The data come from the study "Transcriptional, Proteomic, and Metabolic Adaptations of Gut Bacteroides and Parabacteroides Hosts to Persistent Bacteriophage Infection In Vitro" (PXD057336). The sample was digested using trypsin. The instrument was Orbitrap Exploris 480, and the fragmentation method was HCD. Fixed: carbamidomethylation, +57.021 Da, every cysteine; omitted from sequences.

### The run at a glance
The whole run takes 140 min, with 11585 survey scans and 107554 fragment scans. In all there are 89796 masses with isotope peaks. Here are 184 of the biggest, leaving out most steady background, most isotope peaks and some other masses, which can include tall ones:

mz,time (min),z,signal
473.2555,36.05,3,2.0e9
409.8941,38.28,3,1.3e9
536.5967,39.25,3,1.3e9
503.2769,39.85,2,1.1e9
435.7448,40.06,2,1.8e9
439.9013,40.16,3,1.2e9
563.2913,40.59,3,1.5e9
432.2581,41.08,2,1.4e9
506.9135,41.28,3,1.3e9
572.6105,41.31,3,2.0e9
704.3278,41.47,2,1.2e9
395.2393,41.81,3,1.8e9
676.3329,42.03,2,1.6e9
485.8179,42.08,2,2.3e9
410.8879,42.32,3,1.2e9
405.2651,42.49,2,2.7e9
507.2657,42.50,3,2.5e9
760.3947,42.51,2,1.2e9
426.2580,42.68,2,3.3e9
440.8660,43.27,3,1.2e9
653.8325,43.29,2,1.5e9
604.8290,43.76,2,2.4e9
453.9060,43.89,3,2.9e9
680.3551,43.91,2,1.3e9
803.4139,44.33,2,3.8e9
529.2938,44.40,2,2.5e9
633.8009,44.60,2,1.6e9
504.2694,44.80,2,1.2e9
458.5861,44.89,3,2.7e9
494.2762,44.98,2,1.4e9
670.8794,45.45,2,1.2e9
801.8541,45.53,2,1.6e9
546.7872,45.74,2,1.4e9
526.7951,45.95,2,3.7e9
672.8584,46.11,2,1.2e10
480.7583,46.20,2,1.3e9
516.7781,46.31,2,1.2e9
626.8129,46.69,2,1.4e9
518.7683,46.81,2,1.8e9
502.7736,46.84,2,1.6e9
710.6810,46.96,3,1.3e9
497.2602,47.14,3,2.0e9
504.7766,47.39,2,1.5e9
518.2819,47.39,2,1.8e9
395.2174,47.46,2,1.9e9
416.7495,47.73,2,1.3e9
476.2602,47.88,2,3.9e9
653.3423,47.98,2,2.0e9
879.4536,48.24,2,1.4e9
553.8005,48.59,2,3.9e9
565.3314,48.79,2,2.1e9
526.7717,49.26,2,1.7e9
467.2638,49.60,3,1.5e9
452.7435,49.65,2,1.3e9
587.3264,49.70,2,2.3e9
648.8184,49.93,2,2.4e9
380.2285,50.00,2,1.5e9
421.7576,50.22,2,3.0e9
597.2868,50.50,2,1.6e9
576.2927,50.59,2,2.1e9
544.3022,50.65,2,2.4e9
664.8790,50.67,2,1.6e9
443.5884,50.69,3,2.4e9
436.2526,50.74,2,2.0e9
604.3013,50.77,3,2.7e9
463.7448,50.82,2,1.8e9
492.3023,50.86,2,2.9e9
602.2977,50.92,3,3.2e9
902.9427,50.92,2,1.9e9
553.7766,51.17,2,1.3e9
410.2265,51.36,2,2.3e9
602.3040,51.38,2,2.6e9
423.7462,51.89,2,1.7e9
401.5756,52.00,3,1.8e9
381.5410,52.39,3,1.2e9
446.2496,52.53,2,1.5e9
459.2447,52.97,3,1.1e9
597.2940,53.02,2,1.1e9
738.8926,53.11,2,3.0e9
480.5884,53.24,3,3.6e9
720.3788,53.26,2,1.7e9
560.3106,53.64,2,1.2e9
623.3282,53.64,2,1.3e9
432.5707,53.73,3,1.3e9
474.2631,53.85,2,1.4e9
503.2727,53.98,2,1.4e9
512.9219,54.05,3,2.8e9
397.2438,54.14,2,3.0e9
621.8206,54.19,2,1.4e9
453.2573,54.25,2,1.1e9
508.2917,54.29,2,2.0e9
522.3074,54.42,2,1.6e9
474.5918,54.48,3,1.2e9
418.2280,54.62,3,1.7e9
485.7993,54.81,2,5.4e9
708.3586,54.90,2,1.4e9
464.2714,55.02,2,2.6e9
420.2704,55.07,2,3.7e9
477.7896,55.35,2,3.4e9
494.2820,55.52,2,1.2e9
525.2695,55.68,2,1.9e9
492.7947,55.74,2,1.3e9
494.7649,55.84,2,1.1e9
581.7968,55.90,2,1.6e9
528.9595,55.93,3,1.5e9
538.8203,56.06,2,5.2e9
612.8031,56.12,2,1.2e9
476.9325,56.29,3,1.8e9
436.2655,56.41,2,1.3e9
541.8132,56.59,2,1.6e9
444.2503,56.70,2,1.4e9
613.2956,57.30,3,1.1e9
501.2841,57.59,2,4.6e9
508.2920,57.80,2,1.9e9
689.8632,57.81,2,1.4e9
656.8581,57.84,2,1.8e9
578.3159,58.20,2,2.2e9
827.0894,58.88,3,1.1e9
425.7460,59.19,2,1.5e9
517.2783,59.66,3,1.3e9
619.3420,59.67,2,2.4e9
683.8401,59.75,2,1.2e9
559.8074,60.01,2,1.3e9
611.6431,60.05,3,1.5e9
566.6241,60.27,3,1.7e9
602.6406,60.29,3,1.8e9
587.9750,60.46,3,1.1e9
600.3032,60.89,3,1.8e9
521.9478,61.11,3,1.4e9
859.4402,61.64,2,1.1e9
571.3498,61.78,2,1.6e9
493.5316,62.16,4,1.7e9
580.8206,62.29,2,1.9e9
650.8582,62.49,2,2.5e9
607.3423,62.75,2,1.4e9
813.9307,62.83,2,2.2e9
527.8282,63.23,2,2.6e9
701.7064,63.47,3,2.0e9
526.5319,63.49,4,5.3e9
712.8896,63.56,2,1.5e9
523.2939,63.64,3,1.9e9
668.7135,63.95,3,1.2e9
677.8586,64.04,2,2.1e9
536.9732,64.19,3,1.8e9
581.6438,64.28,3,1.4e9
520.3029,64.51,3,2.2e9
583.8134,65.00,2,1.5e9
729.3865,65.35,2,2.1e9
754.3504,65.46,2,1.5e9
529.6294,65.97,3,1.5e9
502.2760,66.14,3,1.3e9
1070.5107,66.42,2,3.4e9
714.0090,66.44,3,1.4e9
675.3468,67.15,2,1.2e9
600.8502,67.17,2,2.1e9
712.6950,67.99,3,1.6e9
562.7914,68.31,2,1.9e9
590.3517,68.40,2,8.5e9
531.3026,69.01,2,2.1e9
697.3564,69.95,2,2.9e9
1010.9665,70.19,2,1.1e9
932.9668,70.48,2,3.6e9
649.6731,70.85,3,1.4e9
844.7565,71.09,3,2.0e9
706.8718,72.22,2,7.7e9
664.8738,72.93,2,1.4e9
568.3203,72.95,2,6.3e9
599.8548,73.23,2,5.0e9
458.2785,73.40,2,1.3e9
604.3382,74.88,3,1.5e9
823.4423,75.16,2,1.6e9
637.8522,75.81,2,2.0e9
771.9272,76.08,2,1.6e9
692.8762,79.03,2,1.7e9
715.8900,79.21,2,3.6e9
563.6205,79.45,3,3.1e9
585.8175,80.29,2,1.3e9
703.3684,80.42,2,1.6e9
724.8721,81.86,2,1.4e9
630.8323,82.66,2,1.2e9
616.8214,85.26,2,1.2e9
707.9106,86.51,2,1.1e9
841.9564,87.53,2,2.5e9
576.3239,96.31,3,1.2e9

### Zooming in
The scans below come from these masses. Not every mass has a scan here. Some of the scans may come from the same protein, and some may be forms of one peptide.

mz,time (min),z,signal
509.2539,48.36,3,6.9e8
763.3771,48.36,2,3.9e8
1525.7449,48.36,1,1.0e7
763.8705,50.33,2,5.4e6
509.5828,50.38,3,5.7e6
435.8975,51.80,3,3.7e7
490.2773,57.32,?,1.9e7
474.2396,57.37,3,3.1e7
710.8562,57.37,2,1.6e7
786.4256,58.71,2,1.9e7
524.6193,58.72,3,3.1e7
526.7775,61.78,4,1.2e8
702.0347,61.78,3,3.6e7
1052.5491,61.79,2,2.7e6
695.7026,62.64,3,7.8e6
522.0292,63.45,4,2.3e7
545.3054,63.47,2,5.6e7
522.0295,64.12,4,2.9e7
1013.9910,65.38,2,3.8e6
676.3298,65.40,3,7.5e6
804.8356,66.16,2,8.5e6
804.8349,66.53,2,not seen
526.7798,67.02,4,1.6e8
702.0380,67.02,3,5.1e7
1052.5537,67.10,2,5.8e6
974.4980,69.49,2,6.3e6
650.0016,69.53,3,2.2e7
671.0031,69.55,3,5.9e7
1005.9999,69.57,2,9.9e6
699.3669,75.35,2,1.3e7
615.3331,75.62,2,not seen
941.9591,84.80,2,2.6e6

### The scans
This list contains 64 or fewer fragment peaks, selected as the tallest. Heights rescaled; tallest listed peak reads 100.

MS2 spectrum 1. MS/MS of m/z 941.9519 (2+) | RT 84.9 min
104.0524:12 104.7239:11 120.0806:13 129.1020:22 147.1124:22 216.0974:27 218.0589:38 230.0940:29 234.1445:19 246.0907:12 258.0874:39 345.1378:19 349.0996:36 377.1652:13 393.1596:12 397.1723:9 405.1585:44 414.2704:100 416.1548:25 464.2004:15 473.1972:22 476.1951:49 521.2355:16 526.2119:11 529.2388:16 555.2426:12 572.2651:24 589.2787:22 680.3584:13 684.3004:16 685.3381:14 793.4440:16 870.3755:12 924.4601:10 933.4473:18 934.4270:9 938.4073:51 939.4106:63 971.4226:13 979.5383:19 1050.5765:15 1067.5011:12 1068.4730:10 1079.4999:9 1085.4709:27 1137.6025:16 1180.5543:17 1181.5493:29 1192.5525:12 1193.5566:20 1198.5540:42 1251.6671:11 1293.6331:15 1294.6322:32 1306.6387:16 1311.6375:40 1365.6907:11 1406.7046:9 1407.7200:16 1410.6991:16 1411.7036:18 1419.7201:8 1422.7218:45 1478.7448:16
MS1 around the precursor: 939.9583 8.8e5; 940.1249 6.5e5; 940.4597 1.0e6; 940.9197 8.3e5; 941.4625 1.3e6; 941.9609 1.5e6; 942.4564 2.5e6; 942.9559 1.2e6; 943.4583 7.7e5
Proposed sequence: TNEQVILNTWYGGEMK, 0.99
Explained peaks:
1198.5540 → y10
1311.6375 → y11
1085.4709 → y9
216.0974 → b2
572.2651 → b5
129.1020 → y1-H2O
147.1124 → y1
473.1972 → b4
345.1378 → b3
1411.7036 → y12 isotope
933.4473 → prec-NH3++
1180.5543 → y10-H2O
521.2355 → y5
684.3004 → y6
1410.6991 → y12
1293.6331 → y11-H2O
685.3381 → b6
971.4226 → y8
104.0524 → immonium M
555.2426 → b5-NH3
870.3755 → y7
Likely interfering peptide: GCMIGNNSASVLADAYLK, 2+, precursor 942.45. Ions: b2 218.0589, b3 349.0996, y6 680.3584, y7 793.4440, y9 979.5383, y10 1050.5765, y13 1365.6907, y14 1422.7218

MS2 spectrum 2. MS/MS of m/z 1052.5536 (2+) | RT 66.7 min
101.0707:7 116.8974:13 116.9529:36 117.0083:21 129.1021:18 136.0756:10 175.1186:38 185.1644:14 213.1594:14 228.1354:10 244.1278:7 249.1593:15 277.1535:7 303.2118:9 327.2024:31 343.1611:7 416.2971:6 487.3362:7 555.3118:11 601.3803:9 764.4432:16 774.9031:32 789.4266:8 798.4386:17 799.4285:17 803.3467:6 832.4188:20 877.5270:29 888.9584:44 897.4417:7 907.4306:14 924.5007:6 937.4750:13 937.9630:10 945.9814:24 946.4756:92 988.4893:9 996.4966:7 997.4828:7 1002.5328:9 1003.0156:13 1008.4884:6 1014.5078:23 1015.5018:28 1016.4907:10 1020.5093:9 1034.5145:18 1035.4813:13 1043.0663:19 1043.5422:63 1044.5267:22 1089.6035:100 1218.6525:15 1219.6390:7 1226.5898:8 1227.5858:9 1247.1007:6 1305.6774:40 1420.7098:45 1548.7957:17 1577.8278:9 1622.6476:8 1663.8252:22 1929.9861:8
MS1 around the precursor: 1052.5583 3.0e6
Proposed sequence: VINLDKDSEPDIYNAIKR isolated at M+1, 0.90
Explained peaks:
1089.6035 → y9
946.4756 → y16++ isotope
1043.5422 → prec-NH3++
1420.7098 → y12
888.9584 → y15++
1305.6774 → y11
175.1186 → y1
774.9031 → y13++
327.2024 → b3
877.5270 → y7
945.9814 → y16++
1014.5078 → b9
1663.8252 → y14
832.4188 → y14++
1548.7957 → y13
798.4386 → b7
764.4432 → y6
1218.6525 → y10
249.1593 → internal IY-CO
185.1644 → a2
213.1594 → b2
937.4750 → y16-NH3++
555.3118 → b5
136.0756 → immonium Y
228.1354 → internal IN
303.2118 → y2
601.3803 → y5
1002.5328 → y17++
1227.5858 → b11 isotope
1226.5898 → b11
996.4966 → b9-H2O
997.4828 → b9-NH3
277.1535 → internal IY
343.1611 → internal NLD
244.1278 → internal DK
487.3362 → y4
416.2971 → y3

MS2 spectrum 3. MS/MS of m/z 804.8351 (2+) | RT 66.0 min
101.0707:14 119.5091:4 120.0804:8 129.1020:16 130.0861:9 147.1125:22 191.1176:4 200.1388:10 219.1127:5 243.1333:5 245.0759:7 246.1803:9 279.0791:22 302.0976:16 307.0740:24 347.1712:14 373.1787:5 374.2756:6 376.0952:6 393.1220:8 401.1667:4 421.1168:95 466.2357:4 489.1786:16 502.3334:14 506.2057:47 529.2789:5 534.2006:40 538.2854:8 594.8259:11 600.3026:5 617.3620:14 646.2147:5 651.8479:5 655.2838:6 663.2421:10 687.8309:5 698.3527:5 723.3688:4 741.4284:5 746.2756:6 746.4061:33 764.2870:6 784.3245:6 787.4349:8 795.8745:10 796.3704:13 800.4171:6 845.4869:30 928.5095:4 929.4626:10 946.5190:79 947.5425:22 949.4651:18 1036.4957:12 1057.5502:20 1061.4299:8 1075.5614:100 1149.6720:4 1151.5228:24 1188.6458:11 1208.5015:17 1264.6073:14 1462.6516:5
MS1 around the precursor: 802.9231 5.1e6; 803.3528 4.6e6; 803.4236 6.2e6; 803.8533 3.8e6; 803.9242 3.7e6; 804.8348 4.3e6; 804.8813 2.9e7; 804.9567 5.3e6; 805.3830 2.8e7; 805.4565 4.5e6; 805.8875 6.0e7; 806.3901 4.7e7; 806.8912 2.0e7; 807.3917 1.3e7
Proposed sequence: DEGVFNYEGGCYAK, 0.90
Explained peaks:
147.1125 → y1
1208.5015 → y10
302.0976 → b3
129.1020 → y1-H2O
200.1388 → y2-H2O
130.0861 → y1-NH3
1061.4299 → y9
120.0804 → immonium F
245.0759 → b2
655.2838 → y6
784.3245 → y7
401.1667 → b4

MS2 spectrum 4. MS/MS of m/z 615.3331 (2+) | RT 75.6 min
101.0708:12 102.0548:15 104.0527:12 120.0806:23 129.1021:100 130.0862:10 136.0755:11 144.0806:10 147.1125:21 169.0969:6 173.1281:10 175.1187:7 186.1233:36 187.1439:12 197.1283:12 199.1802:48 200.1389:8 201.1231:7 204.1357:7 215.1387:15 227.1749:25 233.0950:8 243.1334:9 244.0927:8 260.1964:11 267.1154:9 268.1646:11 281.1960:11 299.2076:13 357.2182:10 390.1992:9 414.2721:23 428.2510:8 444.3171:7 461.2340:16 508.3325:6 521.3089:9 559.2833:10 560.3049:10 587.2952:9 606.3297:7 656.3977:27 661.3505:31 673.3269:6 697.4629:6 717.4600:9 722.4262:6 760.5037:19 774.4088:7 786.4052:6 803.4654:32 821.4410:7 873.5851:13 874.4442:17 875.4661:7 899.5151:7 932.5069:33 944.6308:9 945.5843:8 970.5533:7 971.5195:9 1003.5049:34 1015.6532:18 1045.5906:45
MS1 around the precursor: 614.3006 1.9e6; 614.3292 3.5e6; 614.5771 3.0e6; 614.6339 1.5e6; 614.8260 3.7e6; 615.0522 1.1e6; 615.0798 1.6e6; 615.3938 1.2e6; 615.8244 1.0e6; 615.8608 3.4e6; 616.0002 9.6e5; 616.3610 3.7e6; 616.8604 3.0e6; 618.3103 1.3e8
Proposed sequence: LLENVTVAADGK, 0.90
Explained peaks:
129.1021 → y1-H2O
199.1802 → a2
186.1233 → y2-H2O
1003.5049 → y10
661.3505 → y7
227.1749 → b2
147.1125 → y1
461.2340 → y5
102.0548 → immonium E
130.0862 → y1-NH3
560.3049 → y6
390.1992 → y4
244.0927 → internal ADG
204.1357 → y2
606.3297 → prec-H2O++

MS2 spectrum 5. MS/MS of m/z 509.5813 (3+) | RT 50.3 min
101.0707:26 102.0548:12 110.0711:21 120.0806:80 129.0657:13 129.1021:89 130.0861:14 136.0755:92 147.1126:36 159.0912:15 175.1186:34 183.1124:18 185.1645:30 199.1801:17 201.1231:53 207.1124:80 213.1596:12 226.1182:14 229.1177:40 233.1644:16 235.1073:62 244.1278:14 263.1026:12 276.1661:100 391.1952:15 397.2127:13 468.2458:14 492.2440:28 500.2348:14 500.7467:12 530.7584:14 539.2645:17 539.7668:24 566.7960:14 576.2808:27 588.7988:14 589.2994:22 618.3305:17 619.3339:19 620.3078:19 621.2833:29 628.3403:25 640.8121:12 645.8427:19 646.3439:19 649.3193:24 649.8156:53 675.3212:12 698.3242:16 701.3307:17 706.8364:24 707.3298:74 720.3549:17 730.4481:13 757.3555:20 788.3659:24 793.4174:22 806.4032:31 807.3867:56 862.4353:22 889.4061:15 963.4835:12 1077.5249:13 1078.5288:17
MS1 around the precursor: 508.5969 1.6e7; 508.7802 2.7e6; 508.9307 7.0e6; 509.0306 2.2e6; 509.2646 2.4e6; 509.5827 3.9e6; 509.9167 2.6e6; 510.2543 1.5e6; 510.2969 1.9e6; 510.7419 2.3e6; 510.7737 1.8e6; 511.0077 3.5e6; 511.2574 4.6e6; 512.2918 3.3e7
Proposed sequence: IDFTDKSVTEN(deam)TR, 0.99
Explained peaks:
276.1661 → y2
120.0806 → immonium F
707.3298 → y12++
807.3867 → b7
201.1231 → a2
649.8156 → y11++
229.1177 → b2
175.1186 → y1
621.2833 → y5
492.2440 → internal FTDK
576.2808 → y10++
720.3549 → b6
698.3242 → y12-H2O++
391.1952 → y3
468.2458 → y8++
640.8121 → y11-H2O++
102.0548 → immonium E

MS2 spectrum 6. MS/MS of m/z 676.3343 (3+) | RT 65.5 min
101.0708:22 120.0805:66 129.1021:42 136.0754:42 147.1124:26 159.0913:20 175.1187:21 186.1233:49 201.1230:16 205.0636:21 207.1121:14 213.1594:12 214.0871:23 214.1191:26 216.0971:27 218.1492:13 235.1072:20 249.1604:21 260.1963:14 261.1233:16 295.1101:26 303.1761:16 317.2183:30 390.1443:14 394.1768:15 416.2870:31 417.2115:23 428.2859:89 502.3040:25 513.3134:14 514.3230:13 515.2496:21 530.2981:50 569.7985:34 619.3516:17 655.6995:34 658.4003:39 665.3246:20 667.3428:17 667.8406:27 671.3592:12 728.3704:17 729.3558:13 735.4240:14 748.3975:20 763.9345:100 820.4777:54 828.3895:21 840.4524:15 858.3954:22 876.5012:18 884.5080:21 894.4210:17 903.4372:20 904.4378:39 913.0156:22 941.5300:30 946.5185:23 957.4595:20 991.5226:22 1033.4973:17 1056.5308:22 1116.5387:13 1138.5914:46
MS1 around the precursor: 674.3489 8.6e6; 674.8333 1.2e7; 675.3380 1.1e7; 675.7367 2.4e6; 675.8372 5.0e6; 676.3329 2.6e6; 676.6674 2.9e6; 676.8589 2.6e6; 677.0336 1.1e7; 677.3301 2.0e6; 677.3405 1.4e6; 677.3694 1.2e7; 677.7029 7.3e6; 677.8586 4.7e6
Compared with scan 1, this peptide measures about 144.09 Da heavier. Shared peaks include that scan's b2 and y1. Shifted by that mass: scan 1's y5 to 665.3246 (y6 here), y6 to 828.3895 (y7 here).
Proposed sequence: TNEQVILNTWYGGEM(ox)KK, 0.90
Explained peaks:
129.1021 → y1-H2O
136.0754 → immonium Y
216.0971 → b2
147.1124 → y1
101.0708 → immonium Q
828.3895 → y7
159.0913 → immonium W
665.3246 → y6
728.3704 → y12++
667.3428 → b6-H2O

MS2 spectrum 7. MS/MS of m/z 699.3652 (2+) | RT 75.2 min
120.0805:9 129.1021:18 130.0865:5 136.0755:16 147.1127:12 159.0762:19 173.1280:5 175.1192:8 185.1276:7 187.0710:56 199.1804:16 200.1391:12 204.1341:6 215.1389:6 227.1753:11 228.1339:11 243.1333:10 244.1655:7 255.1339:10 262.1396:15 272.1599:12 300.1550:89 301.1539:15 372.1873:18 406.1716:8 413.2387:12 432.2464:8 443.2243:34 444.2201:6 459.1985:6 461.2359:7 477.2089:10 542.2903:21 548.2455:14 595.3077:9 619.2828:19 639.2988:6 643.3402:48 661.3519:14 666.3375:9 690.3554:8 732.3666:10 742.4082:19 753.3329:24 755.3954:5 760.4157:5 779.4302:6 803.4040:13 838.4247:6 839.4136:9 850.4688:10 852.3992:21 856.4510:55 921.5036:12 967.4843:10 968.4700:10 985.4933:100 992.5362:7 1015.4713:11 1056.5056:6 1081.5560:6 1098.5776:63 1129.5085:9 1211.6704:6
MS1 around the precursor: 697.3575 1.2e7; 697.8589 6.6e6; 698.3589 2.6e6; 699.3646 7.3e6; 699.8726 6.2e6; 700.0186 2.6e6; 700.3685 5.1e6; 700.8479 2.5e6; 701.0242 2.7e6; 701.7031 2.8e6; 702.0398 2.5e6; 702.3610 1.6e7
Proposed sequence: unassigned

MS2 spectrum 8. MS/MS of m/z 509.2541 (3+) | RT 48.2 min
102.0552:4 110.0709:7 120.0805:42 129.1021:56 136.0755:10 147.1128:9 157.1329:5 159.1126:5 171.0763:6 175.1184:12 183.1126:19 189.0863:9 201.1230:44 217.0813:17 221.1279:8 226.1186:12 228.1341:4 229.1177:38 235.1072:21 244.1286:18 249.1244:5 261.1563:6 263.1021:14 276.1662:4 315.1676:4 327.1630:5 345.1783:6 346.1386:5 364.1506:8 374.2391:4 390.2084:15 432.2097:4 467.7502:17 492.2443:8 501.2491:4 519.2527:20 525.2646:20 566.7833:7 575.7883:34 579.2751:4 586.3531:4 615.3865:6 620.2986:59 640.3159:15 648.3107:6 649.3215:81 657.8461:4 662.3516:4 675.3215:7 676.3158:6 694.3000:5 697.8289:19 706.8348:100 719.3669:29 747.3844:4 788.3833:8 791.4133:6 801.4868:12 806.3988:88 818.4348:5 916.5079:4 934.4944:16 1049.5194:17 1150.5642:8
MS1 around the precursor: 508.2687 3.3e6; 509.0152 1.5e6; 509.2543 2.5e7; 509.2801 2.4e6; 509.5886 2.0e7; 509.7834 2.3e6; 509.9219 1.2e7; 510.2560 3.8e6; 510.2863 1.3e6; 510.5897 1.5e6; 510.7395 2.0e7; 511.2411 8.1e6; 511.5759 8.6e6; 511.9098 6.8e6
Compared with scan 5, the neutral mass is about 0.98 Da lighter. Recurring here: that scan's b2, y1 and y2. Moved by the same mass, divided by the ion's charge: scan 5's y3 to 390.2084, y5 to 620.2986, y8++ to 467.7502, y10++ to 575.7883, y11++ to 649.3215.
Proposed sequence: IDFTDKSVTENTR, 0.99
Explained peaks:
706.8348 → y12++
806.3988 → y7
649.3215 → y11++
620.2986 → y5
201.1230 → a2
120.0805 → immonium F
229.1177 → b2
575.7883 → y10++
719.3669 → y6
235.1072 → internal DF-CO
519.2527 → y4
525.2646 → y9++
697.8289 → y12-H2O++
244.1286 → internal DK
1049.5194 → y9
467.7502 → y8++
217.0813 → internal TD
934.4944 → y8
640.3159 → y11-H2O++
390.2084 → y3
263.1021 → internal DF
175.1184 → y1
189.0863 → internal TD-CO
492.2443 → internal FTDK
1150.5642 → y10
221.1279 → internal FT-CO
364.1506 → internal DFT
788.3833 → y7-H2O
566.7833 → y10-H2O++
345.1783 → internal TDK
676.3158 → b12++
346.1386 → internal DFT-H2O
249.1244 → internal FT
327.1630 → internal TDK-H2O
432.2097 → internal TDKS
102.0552 → immonium E
276.1662 → y2

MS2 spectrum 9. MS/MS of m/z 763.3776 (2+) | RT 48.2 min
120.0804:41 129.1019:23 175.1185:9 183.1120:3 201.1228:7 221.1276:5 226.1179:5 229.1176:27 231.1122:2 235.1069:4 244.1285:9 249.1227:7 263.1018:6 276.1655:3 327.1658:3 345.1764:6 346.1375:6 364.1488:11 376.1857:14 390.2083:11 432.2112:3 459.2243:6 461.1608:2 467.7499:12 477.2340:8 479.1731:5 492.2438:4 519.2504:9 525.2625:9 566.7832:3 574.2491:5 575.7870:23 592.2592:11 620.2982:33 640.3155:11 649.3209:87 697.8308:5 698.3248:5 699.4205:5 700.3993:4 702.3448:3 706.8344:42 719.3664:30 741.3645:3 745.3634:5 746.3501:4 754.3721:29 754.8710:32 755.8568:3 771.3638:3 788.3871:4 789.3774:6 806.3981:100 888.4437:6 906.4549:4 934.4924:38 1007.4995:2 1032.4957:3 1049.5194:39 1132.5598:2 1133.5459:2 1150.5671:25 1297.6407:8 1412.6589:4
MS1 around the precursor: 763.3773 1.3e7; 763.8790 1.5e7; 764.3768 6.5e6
The same neutral mass as scan 8, in a different charge state and at about the same time. The peaks in common include that scan's y8, y8++, y9, y9++, y10, y10++, y11++ and y12++.
Proposed sequence: IDFTDKSVTENTR, 0.99
Explained peaks:
806.3981 → y7
649.3209 → y11++
706.8344 → y12++
120.0804 → immonium F
1049.5194 → y9
934.4924 → y8
620.2982 → y5
754.8710 → prec-H2O++ isotope
719.3664 → y6
754.3721 → prec-H2O++
229.1176 → b2
1150.5671 → y10
575.7870 → y10++
376.1857 → b3
467.7499 → y8++
364.1488 → internal DFT
592.2592 → b5
390.2083 → y3
640.3155 → y11-H2O++
244.1285 → internal DK
519.2504 → y4
525.2625 → y9++
175.1185 → y1
477.2340 → b4
1297.6407 → y11
201.1228 → a2
249.1227 → internal FT
789.3774 → b7-H2O
346.1375 → internal DFT-H2O
459.2243 → b4-H2O
263.1018 → internal DF
345.1764 → internal TDK
888.4437 → b8-H2O
698.3248 → y12-NH3++
574.2491 → b5-H2O
697.8308 → y12-H2O++
479.1731 → internal DFTD
221.1276 → internal FT-CO
235.1069 → internal DF-CO
906.4549 → b8
1412.6589 → y12
788.3871 → y7-H2O
492.2438 → internal FTDK
566.7832 → y10-H2O++
276.1655 → y2
702.3448 → b6-H2O
432.2112 → internal TDKS
1032.4957 → y9-NH3
327.1658 → internal TDK-H2O
231.1122 → internal FT-H2O
1007.4995 → b9
1132.5598 → y10-H2O
1133.5459 → y10-NH3

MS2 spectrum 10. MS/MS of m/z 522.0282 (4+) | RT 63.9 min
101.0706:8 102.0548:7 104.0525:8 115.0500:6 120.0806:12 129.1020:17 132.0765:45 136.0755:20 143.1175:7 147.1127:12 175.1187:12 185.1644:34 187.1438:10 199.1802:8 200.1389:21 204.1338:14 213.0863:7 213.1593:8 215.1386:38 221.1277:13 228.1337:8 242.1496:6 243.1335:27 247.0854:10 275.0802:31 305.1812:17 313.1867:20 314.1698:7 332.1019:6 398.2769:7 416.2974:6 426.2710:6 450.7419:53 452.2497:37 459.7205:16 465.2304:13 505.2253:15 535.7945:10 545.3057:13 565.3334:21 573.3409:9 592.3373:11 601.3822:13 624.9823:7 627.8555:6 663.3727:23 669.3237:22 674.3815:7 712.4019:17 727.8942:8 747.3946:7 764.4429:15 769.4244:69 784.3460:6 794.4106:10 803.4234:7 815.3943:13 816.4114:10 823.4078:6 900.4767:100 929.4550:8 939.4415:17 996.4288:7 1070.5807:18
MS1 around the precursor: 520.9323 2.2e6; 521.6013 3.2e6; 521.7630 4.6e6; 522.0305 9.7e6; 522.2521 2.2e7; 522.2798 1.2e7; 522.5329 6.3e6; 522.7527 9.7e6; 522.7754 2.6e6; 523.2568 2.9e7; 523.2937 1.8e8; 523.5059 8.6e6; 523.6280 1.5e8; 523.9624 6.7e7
Proposed sequence: VINLDKD(-h2o)SEPDIYNAIKR, 0.10 / VINLD(-h2o)KDSEPDIYNAIKR, 0.10 / VINLDKDS(-h2o)EPDIYNAIKR, 0.10 / VINLDKDSE(-h2o)PDIYNAIKR, 0.05 / none of these, 0.65
Explained peaks (best match):
185.1644 → a2
200.1389 → y3-NH3++
136.0755 → immonium Y
764.4429 → y6
601.3822 → y5
545.3057 → y9++
175.1187 → y1
213.1593 → b2
624.9823 → y16+++
102.0548 → immonium E
823.4078 → y14++
416.2974 → y3

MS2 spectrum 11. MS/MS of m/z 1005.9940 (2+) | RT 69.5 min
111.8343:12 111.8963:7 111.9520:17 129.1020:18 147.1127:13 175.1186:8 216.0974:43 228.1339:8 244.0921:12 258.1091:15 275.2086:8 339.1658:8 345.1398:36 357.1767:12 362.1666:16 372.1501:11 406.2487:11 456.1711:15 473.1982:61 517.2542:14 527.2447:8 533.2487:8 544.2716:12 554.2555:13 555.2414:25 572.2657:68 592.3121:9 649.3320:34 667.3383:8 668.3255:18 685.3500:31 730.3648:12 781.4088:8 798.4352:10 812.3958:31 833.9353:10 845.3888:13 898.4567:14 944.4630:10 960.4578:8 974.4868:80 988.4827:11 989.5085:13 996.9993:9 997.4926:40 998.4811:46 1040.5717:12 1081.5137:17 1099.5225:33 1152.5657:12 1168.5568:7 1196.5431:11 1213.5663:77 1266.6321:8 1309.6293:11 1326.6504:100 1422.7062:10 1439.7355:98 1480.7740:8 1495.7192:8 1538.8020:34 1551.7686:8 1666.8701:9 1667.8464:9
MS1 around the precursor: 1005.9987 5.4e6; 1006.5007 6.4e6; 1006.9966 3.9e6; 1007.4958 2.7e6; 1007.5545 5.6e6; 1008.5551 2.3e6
Against scan 6, the neutral mass is about 16.01 Da lighter. Shared peaks include scan 6's b2 and y1. Moved by the same mass: scan 6's y6 to 649.3320, y7 to 812.3958.
Proposed sequence: TNEQVILNTWYGGEMKK, 0.90
Explained peaks:
1326.6504 → y11
1439.7355 → y12
1213.5663 → y10
572.2657 → b5
473.1982 → b4
998.4811 → y8
216.0974 → b2
997.4926 → prec-NH3++
345.1398 → b3
649.3320 → y6
1538.8020 → y13
1099.5225 → y9
812.3958 → y7
685.3500 → b6
555.2414 → b5-NH3
668.3255 → b6-NH3
129.1020 → y1-H2O
1081.5137 → y9-H2O
456.1711 → b4-NH3
258.1091 → internal EQ
898.4567 → y15++
554.2555 → b5-H2O
147.1127 → y1
357.1767 → internal EQV
544.2716 → a5
244.0921 → internal NE
1196.5431 → y10-NH3
1309.6293 → y11-NH3
372.1501 → internal NEQ
406.2487 → y3
1422.7062 → y12-NH3
798.4352 → b7
833.9353 → y14++
996.9993 → prec-H2O++
1666.8701 → y14
592.3121 → y5
275.2086 → y2
781.4088 → b7-NH3
228.1339 → internal QV
667.3383 → b6-H2O
339.1658 → internal EQV-H2O
Likely interfering peptide: M(ox)AELGTQLAHVDGGVPNMR, 2+, precursor 1006.49. Ions: y1 175.1186, y4 517.2542, y7 730.3648, y8 845.3888, y9 944.4630, b15 1495.7192, y15 1551.7686

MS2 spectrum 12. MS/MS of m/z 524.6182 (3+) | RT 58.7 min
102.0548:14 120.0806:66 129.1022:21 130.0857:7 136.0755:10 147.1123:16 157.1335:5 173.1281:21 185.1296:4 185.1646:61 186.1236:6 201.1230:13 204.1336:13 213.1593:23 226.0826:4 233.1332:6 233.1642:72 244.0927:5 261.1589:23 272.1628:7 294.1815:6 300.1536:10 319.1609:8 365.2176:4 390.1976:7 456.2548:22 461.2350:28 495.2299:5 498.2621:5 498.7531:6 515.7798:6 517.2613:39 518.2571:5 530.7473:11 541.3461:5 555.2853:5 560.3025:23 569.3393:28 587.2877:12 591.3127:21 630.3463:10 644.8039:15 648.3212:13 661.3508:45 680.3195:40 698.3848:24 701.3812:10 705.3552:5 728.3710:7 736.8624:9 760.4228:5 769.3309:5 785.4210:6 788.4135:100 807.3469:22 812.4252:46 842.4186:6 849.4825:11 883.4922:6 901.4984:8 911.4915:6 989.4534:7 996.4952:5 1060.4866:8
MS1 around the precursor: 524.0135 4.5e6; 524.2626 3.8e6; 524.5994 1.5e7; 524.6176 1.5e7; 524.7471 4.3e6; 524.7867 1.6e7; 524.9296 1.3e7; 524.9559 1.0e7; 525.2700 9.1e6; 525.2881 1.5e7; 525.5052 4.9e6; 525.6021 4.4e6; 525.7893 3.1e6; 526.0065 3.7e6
Relative to scan 4, this peptide measures about 342.18 Da heavier. Recurring here: that scan's y1, y2, y4, y5, y6 and y7.
Proposed sequence: RDALLENVTVAADGK, 0.99
Explained peaks:
812.4252 → b7
661.3508 → y7
461.2350 → y5
569.3393 → b5
698.3848 → b6
560.3025 → y6
456.2548 → b4
129.1022 → y1-H2O
147.1123 → y1
102.0548 → immonium E
204.1336 → y2
300.1536 → internal DAL
319.1609 → y3
130.0857 → y1-NH3
390.1976 → y4
911.4915 → b8
883.4922 → a8
186.1236 → y2-H2O
498.2621 → b9-NH3++
760.4228 → y8
244.0927 → internal ADG
541.3461 → a5
Likely interfering peptide: VLADLAM(ox)NHPEAFK, 3+, precursor 524.60. Ions: b2 213.1593, y2 294.1815, y3 365.2176, y5 591.3127, y6 728.3710, y7 842.4186, y8 989.4534, y9 1060.4866

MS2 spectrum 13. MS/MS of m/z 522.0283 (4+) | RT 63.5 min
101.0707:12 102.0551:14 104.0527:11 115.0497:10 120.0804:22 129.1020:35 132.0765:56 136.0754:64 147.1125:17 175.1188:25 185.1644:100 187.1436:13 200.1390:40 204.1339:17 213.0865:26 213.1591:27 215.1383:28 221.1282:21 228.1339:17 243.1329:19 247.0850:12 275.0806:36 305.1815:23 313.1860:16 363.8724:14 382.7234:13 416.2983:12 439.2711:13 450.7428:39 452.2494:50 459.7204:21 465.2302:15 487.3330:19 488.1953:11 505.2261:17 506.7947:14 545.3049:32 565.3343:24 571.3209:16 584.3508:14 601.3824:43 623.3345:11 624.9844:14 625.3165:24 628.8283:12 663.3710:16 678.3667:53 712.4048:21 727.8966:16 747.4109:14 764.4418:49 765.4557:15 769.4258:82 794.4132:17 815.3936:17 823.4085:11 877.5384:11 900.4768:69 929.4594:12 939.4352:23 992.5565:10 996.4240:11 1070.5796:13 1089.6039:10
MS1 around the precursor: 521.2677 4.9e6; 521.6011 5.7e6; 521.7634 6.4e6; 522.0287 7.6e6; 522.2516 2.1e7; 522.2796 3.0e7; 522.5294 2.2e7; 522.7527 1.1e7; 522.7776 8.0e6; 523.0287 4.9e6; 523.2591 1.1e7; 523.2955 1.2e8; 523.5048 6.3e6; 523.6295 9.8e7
Proposed sequence: VINLD(-h2o)KDSEPDIYNAIKR, 0.25 / VINLDKD(-h2o)SEPDIYNAIKR, 0.25 / VINLDKDS(-h2o)EPDIYNAIKR, 0.20 / VINLDKDSE(-h2o)PDIYNAIKR, 0.15
Explained peaks (best match):
185.1644 → a2
136.0754 → immonium Y
764.4418 → y6
601.3824 → y5
200.1390 → y3-NH3++
545.3049 → y9++
213.1591 → b2
175.1188 → y1
625.3165 → y16+++ isotope
487.3330 → y4
102.0551 → immonium E
624.9844 → y16+++
363.8724 → y9+++
747.4109 → y6-NH3
584.3508 → y5-NH3
439.2711 → y7++
382.7234 → y6++
416.2983 → y3
823.4085 → y14++
1089.6039 → y9
992.5565 → y8

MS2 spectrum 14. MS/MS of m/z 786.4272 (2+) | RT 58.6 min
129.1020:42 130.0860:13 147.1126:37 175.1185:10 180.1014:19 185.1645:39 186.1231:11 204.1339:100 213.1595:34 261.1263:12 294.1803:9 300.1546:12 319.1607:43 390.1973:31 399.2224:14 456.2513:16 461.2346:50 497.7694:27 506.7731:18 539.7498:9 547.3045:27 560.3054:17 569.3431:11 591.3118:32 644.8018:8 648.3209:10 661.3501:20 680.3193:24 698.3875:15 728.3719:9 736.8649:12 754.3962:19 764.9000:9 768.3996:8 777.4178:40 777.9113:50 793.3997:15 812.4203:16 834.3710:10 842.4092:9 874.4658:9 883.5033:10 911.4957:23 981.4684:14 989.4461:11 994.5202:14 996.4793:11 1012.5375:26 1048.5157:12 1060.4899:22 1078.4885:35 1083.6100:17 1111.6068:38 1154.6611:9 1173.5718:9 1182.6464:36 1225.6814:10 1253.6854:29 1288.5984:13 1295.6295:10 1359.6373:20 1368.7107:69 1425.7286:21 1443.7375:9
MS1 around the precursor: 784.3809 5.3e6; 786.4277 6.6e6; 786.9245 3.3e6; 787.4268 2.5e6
The same neutral mass as scan 12, in a different charge state and at about the same time. The peaks in common include scan 12's b8, y1, y2, y3, y4, y5, y6 and y7.
Proposed sequence: RDALLENVTVAADGK, 0.90
Explained peaks:
204.1339 → y2
1368.7107 → b13
461.2346 → y5
777.9113 → prec-NH3++
319.1607 → y3
129.1020 → y1-H2O
777.4178 → prec-H2O++
1111.6068 → b10
147.1126 → y1
1182.6464 → b11
390.1973 → y4
1253.6854 → b12
497.7694 → b9-H2O++
547.3045 → b10-H2O++
1012.5375 → b9
911.4957 → b8
1425.7286 → b14
661.3501 → y7
506.7731 → b9++
1083.6100 → a10
560.3054 → y6
812.4203 → b7
456.2513 → b4
698.3875 → b6
994.5202 → b9-H2O
130.0860 → y1-NH3
300.1546 → internal DAL
186.1231 → y2-H2O
569.3431 → b5
883.5033 → a8
1225.6814 → a12
874.4658 → y9
Likely interfering peptide: VLADLAM(ox)NHPEAFK, 2+, precursor 786.40. Ions: b2 213.1595, y2 294.1803, b4 399.2224, y5 591.3118, y6 728.3719, y7 842.4092, y8 989.4461, y9 1060.4899, y10 1173.5718, y11 1288.5984, y12 1359.6373

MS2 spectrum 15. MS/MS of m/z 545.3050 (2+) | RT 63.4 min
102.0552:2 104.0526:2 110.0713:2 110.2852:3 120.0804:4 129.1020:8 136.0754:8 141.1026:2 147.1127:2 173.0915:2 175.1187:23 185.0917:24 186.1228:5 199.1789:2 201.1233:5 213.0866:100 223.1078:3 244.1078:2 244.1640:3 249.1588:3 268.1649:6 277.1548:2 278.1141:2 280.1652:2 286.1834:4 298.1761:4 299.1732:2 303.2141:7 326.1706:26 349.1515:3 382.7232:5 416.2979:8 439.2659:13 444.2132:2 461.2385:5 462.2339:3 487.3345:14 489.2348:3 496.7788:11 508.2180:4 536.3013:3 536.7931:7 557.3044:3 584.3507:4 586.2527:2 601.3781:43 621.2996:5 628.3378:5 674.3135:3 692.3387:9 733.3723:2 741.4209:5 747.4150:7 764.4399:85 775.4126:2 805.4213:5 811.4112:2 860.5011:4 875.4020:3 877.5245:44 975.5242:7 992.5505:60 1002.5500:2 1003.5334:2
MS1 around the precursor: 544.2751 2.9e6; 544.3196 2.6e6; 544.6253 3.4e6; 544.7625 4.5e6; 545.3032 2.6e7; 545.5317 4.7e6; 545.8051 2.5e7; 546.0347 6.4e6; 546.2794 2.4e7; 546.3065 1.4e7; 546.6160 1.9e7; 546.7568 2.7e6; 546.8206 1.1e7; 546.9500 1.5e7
Proposed sequence: PDIYNAIKR, 0.99
Explained peaks:
213.0866 → b2
764.4399 → y6
992.5505 → y8
877.5245 → y7
601.3781 → y5
326.1706 → b3
185.0917 → a2
175.1187 → y1
487.3345 → y4
439.2659 → y7++
496.7788 → y8++
136.0754 → immonium Y
416.2979 → y3
536.7931 → prec-NH3++
975.5242 → y8-NH3
303.2141 → y2
747.4150 → y6-NH3
461.2385 → a4
382.7232 → y6++
584.3507 → y5-NH3
298.1761 → a3
860.5011 → y7-NH3
286.1834 → y2-NH3
349.1515 → internal YNA
489.2348 → b4
674.3135 → b6
536.3013 → prec-H2O++
462.2339 → internal IYNA
249.1588 → internal IY-CO
586.2527 → b5-NH3
278.1141 → internal YN
277.1548 → internal IY
299.1732 → internal NAI

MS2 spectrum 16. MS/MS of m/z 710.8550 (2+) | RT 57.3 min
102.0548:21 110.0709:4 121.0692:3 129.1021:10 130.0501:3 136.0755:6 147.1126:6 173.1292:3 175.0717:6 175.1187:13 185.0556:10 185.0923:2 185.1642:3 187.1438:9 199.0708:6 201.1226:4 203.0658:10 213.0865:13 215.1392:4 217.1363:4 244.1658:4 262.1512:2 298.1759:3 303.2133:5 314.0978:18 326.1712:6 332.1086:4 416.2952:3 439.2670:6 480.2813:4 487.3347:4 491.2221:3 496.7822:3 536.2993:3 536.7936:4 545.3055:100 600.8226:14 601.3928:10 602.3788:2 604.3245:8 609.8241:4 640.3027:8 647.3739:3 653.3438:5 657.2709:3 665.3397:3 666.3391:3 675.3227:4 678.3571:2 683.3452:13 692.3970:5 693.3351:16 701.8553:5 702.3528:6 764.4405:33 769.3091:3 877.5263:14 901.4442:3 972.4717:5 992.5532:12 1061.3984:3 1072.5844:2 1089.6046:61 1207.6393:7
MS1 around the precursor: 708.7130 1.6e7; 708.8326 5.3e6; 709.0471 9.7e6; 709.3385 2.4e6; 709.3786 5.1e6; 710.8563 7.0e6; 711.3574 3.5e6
Relative to scan 15, the neutral mass is about 331.10 Da heavier. The peaks in common include scan 15's y2, y3, y4, y6, y7, y7++, y8 and y8++. Moved by the same mass: scan 15's b3 to 657.2709 (b6 here).
Proposed sequence: DSEPDIYNAIKR, 0.99
Explained peaks:
545.3055 → y9++
1089.6046 → y9
764.4405 → y6
102.0548 → immonium E
314.0978 → b3-H2O
600.8226 → y10-H2O++
877.5263 → y7
175.1187 → y1
213.0865 → internal PD
992.5532 → y8
185.0556 → b2-H2O
203.0658 → b2
702.3528 → prec-H2O++ isotope
326.1712 → internal PDI
175.0717 → a2
439.2670 → y7++
136.0755 → immonium Y
701.8553 → prec-H2O++
653.3438 → y11++
303.2133 → y2
536.7936 → y9-NH3++
332.1086 → b3
487.3347 → y4
609.8241 → y10++
496.7822 → y8++
536.2993 → y9-H2O++
416.2952 → y3
657.2709 → b6
1072.5844 → y9-NH3
185.0923 → internal PD-CO

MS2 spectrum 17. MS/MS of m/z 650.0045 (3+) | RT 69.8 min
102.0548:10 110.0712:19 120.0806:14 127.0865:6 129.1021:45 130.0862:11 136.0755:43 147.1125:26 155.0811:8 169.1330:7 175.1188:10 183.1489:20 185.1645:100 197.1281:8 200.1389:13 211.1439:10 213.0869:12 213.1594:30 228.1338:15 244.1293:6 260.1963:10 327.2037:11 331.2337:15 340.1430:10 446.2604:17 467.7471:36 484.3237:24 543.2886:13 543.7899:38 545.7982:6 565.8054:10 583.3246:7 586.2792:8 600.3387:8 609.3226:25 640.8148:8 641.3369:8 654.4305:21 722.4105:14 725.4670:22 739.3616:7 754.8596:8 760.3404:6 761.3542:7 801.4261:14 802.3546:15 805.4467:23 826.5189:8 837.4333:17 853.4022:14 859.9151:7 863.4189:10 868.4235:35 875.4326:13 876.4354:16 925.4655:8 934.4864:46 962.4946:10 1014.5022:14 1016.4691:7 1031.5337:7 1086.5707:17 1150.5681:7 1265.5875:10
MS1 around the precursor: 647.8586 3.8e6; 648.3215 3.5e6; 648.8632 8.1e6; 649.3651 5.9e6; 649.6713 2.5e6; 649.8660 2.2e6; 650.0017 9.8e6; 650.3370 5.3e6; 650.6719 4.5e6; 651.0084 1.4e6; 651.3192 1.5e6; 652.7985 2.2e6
Proposed sequence: VINLDKDSEPDIYN(deam)AIK, 0.99
Explained peaks:
185.1645 → a2
934.4864 → y8
129.1021 → y1-H2O
136.0755 → immonium Y
467.7471 → y8++
868.4235 → y15++
213.1594 → b2
147.1125 → y1
609.3226 → y5
446.2604 → y4
837.4333 → y7
331.2337 → y3
228.1338 → internal IN
722.4105 → y6
1014.5022 → b9
200.1389 → internal IN-CO
213.0869 → internal PD
327.2037 → b3
130.0862 → y1-NH3
1265.5875 → y11
260.1963 → y2
102.0548 → immonium E
754.8596 → y13++
859.9151 → y15-NH3++
1150.5681 → y10
244.1293 → internal DK

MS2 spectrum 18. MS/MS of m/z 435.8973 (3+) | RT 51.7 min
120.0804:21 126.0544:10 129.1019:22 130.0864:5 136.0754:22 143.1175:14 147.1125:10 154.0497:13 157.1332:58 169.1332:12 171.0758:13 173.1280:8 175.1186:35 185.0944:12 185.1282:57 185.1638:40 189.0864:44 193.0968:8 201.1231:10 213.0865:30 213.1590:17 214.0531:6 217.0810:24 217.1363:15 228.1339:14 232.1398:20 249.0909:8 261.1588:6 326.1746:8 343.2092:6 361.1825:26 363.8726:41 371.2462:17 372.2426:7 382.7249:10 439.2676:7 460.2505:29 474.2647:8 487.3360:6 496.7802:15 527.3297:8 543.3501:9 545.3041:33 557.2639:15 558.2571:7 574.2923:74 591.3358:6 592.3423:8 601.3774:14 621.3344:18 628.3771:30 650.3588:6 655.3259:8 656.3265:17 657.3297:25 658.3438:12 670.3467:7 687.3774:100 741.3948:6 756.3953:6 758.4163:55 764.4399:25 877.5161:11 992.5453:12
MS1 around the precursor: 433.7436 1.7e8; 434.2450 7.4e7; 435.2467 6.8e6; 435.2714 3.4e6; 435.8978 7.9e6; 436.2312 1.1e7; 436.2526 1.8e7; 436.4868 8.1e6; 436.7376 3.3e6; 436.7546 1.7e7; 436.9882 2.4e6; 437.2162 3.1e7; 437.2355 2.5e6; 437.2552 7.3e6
Compared with scan 16, this peptide measures about 115.03 Da lighter. Shared peaks include scan 16's y1, y4, y6, y7, y7++, y8, y8++ and y9++. Shifted by that mass: scan 16's b3 to 217.0810 (b2 here).
Proposed sequence: SEPDIYNAIKR, 0.99
Explained peaks:
189.0864 → a2
363.8726 → y9+++
175.1186 → y1
545.3041 → y9++
764.4399 → y6
217.0810 → b2
136.0754 → immonium Y
496.7802 → y8++
601.3774 → y5
992.5453 → y8
877.5161 → y7
382.7249 → y6++
439.2676 → y7++
487.3360 → y4

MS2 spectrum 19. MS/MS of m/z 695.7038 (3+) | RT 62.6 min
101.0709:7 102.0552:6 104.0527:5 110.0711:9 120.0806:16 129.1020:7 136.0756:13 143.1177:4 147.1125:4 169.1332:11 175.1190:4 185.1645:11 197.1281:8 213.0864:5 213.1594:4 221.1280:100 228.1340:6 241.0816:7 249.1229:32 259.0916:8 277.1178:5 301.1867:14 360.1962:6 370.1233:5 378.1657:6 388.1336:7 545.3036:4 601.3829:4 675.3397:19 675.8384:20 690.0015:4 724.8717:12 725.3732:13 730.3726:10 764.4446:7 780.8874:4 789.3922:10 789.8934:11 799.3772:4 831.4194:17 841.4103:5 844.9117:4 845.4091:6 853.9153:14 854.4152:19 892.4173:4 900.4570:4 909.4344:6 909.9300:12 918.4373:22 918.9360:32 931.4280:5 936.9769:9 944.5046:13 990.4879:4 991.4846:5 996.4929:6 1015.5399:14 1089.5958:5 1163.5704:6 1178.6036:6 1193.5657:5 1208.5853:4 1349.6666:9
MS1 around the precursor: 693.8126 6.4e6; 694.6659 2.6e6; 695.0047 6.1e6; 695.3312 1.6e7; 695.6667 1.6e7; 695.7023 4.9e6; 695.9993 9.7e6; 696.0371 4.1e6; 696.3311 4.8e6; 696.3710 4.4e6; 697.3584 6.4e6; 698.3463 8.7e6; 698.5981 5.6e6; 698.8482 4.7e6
Proposed sequence: VINLD(-h2o)KDSEPDIYNAIKR, 0.10 / VINLDKD(-h2o)SEPDIYNAIKR, 0.10 / VINLDKDS(-h2o)EPDIYNAIKR, 0.10 / VINLDKDSE(-h2o)PDIYNAIKR, 0.05 / none of these, 0.65
Explained peaks (best match):
301.1867 → y5++
136.0756 → immonium Y
185.1645 → a2
936.9769 → y16++
764.4446 → y6
102.0552 → immonium E
996.4929 → b9
1089.5958 → y9
213.1594 → b2
175.1190 → y1
601.3829 → y5
545.3036 → y9++
1208.5853 → b11

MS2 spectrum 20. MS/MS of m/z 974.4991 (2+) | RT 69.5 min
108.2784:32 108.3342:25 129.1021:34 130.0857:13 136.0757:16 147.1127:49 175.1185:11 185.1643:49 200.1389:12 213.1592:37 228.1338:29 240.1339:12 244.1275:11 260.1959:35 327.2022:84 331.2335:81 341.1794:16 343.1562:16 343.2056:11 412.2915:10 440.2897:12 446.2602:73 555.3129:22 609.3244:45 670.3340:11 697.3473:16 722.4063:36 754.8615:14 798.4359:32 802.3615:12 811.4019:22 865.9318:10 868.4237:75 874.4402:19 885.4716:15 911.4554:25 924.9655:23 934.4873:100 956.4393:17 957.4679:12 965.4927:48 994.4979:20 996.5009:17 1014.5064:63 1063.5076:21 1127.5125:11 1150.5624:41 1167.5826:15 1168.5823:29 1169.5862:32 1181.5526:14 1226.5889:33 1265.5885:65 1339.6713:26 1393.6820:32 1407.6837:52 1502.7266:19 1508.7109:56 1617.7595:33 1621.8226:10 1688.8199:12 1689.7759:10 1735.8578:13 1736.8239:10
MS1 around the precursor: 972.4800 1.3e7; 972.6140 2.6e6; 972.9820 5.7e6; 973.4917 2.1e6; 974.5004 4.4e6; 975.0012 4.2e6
Same neutral mass as scan 17, at another charge and at about the same time. Shared peaks include that scan's y4, y5, y6, y8, y10, y11, y13++ and y15++.
Proposed sequence: VINLDKDSEPDIYN(deam)AIK, 0.99
Explained peaks:
934.4873 → y8
327.2022 → b3
331.2335 → y3
868.4237 → y15++
446.2602 → y4
1265.5885 → y11
1014.5064 → b9
1508.7109 → y13
147.1127 → y1
185.1643 → a2
965.4927 → prec-H2O++
609.3244 → y5
1150.5624 → y10
213.1592 → b2
722.4063 → y6
260.1959 → y2
129.1021 → y1-H2O
1617.7595 → b14
1226.5889 → b11
1393.6820 → y12
798.4359 → b7
228.1338 → internal IN
1339.6713 → b12
924.9655 → y16++
555.3129 → b5
811.4019 → y14++
1502.7266 → b13
996.5009 → b9-H2O
136.0757 → immonium Y
697.3473 → y12++
885.4716 → b8
754.8615 → y13++
130.0857 → y1-NH3
440.2897 → b4
200.1389 → internal IN-CO
670.3340 → b12++
244.1275 → internal DK
412.2915 → a4

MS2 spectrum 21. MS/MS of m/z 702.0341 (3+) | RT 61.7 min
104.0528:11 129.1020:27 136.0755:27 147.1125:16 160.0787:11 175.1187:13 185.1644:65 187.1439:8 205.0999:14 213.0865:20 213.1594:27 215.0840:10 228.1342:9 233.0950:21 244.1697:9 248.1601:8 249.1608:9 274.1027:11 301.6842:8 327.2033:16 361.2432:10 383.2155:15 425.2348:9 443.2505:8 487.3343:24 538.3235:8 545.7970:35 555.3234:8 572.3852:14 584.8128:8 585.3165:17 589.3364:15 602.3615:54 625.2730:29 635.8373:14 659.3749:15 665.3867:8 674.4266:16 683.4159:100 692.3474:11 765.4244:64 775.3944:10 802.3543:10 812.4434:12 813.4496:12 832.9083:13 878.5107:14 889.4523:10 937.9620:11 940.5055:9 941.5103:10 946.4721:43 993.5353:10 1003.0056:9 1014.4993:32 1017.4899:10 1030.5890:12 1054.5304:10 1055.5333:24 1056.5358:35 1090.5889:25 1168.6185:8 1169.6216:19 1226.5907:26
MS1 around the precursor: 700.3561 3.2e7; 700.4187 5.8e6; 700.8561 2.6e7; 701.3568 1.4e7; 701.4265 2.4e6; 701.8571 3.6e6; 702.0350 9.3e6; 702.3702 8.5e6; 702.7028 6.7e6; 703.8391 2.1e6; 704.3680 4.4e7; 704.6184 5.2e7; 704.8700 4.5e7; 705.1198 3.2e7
Relative to scan 17, this peptide measures about 156.09 Da heavier. Shared peaks include scan 17's b2, b3 and b9. Moved by the same mass: scan 17's y3 to 487.3343 (y4 here), y4 to 602.3615 (y5 here), y5 to 765.4244 (y6 here), y6 to 878.5107 (y7 here), y7 to 993.5353 (y8 here).
Proposed sequence: VINLDKDSEPDIYN(deam)AIKR, 0.99
Explained peaks:
185.1644 → a2
765.4244 → y6
602.3615 → y5
946.4721 → y16++
545.7970 → y9++
1014.4993 → b9
213.1594 → b2
136.0755 → immonium Y
1226.5907 → b11
1090.5889 → y9
487.3343 → y4
213.0865 → internal PD
327.2033 → b3
383.2155 → y6++
878.5107 → y7
175.1187 → y1
832.9083 → y14++
937.9620 → y16-NH3++
889.4523 → y15++
993.5353 → y8
775.3944 → y13++
228.1342 → internal IN
1003.0056 → y17++
244.1697 → y4++
301.6842 → y5++

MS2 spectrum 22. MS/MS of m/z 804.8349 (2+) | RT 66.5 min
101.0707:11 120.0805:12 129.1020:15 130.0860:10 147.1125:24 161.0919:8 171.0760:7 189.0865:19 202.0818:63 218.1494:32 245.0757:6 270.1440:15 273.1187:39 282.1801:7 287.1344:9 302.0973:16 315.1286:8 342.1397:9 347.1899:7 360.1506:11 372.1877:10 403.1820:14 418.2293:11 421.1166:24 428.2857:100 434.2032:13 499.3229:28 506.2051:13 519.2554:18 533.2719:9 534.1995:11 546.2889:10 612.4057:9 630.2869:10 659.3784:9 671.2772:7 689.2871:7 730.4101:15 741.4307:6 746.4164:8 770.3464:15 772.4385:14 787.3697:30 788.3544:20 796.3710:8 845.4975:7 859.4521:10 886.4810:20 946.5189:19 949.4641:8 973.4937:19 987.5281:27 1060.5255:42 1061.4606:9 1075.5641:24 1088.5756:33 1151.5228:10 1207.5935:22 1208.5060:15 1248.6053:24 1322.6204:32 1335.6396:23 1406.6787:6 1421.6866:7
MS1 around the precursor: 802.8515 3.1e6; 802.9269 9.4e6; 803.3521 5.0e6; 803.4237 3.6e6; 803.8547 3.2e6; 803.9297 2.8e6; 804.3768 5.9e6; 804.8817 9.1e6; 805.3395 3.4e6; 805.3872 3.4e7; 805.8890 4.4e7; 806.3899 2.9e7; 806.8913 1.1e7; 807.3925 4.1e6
Same precursor as scan 3. The peaks in common include that scan's b2, b3, y1 and y10.
Proposed sequence: DEGVFNYEGGCYAK, 0.80 / none of these, 0.20
Explained peaks:
218.1494 → y2
147.1125 → y1
302.0973 → b3
129.1020 → y1-H2O
1208.5060 → y10
120.0805 → immonium F
130.0860 → y1-NH3
245.0757 → b2

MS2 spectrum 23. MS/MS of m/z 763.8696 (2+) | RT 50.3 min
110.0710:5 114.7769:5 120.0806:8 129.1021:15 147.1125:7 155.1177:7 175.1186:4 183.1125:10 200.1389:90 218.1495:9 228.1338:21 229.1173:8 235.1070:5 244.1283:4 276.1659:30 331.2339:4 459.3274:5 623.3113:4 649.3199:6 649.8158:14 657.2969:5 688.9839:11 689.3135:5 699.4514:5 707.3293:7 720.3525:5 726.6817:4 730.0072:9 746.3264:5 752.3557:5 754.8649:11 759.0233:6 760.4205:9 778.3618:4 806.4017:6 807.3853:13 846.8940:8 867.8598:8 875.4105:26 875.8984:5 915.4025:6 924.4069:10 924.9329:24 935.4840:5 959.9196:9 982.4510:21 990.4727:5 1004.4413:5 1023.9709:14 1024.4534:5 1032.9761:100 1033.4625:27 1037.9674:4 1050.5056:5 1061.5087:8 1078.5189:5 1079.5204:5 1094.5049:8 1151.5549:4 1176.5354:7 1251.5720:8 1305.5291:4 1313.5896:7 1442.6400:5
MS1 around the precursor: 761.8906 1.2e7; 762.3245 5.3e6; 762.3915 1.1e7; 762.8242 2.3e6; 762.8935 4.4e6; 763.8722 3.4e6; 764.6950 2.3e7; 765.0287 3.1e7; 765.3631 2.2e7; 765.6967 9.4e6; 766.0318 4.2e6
Same neutral mass as scan 5, in a different charge state and at about the same time. Shared peaks include scan 5's b2, b6, b7, y1, y2, y11++ and y12++.
Proposed sequence: IDFTDKSVTEN(deam)TR, 0.98
Explained peaks:
276.1659 → y2
1033.4625 → y9-NH3
649.8158 → y11++
807.3853 → b7
754.8649 → prec-H2O++
120.0806 → immonium F
1251.5720 → b11
229.1173 → b2
707.3293 → y12++
1050.5056 → y9
935.4840 → y8
720.3525 → b6
990.4727 → b9-NH3
175.1186 → y1
1151.5549 → y10

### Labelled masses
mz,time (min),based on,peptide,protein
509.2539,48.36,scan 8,IDFTDKSVTENTR,pckA
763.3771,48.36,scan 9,IDFTDKSVTENTR,pckA
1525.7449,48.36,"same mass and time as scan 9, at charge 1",IDFTDKSVTENTR,pckA
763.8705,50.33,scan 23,IDFTDKSVTEN(deam)TR,pckA
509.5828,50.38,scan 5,IDFTDKSVTEN(deam)TR,pckA
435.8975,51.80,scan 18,SEPDIYNAIKR,pckA
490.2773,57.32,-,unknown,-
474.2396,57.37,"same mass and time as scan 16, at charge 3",DSEPDIYNAIKR,pckA
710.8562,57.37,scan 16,DSEPDIYNAIKR,pckA
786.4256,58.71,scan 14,RDALLENVTVAADGK,pckA
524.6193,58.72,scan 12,RDALLENVTVAADGK,pckA
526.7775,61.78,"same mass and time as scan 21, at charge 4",VINLDKDSEPDIYN(deam)AIKR,pckA
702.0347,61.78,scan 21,VINLDKDSEPDIYN(deam)AIKR,pckA
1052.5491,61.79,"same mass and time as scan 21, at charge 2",VINLDKDSEPDIYN(deam)AIKR,pckA
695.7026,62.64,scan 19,VINLD(-h2o)KDSEPDIYNAIKR (only a guess),"pckA, if the peptide is right"
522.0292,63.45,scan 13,VINLD(-h2o)KDSEPDIYNAIKR (site uncertain),pckA
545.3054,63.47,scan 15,PDIYNAIKR,pckA
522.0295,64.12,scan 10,VINLDKD(-h2o)SEPDIYNAIKR (only a guess),"pckA, if the peptide is right"
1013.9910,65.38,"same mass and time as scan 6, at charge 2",TNEQVILNTWYGGEM(ox)KK,pckA
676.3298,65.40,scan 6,TNEQVILNTWYGGEM(ox)KK,pckA
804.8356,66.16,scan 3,DEGVFNYEGGCYAK,pckA
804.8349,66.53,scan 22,DEGVFNYEGGCYAK (uncertain),"pckA, if the peptide is right"
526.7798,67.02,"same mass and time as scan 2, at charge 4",VINLDKDSEPDIYNAIKR isolated at M+1,pckA
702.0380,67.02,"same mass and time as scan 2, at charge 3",VINLDKDSEPDIYNAIKR isolated at M+1,pckA
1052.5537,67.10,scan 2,VINLDKDSEPDIYNAIKR isolated at M+1,pckA
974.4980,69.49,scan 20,VINLDKDSEPDIYN(deam)AIK,pckA
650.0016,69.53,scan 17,VINLDKDSEPDIYN(deam)AIK,pckA
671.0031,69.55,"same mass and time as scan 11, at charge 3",TNEQVILNTWYGGEMKK,pckA
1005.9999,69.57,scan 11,TNEQVILNTWYGGEMKK,pckA
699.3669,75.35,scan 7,unknown,-
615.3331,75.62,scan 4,LLENVTVAADGK,pckA
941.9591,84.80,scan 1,TNEQVILNTWYGGEMK,pckA

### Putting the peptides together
- Scans 1, 2, 3, 4, 5, 6, 8, 9, 11, 12, 13, 14, 15, 16, 17, 18, 20, 21 and 23: 11 peptides of Phosphoenolpyruvate carboxykinase (ATP) (pckA, A0A6N2V4I3, Bacteroides intestinalis). These scans cover residues 191-207 and 270-328 of its 535 residues. Scans 10, 19 and 22 may belong here too.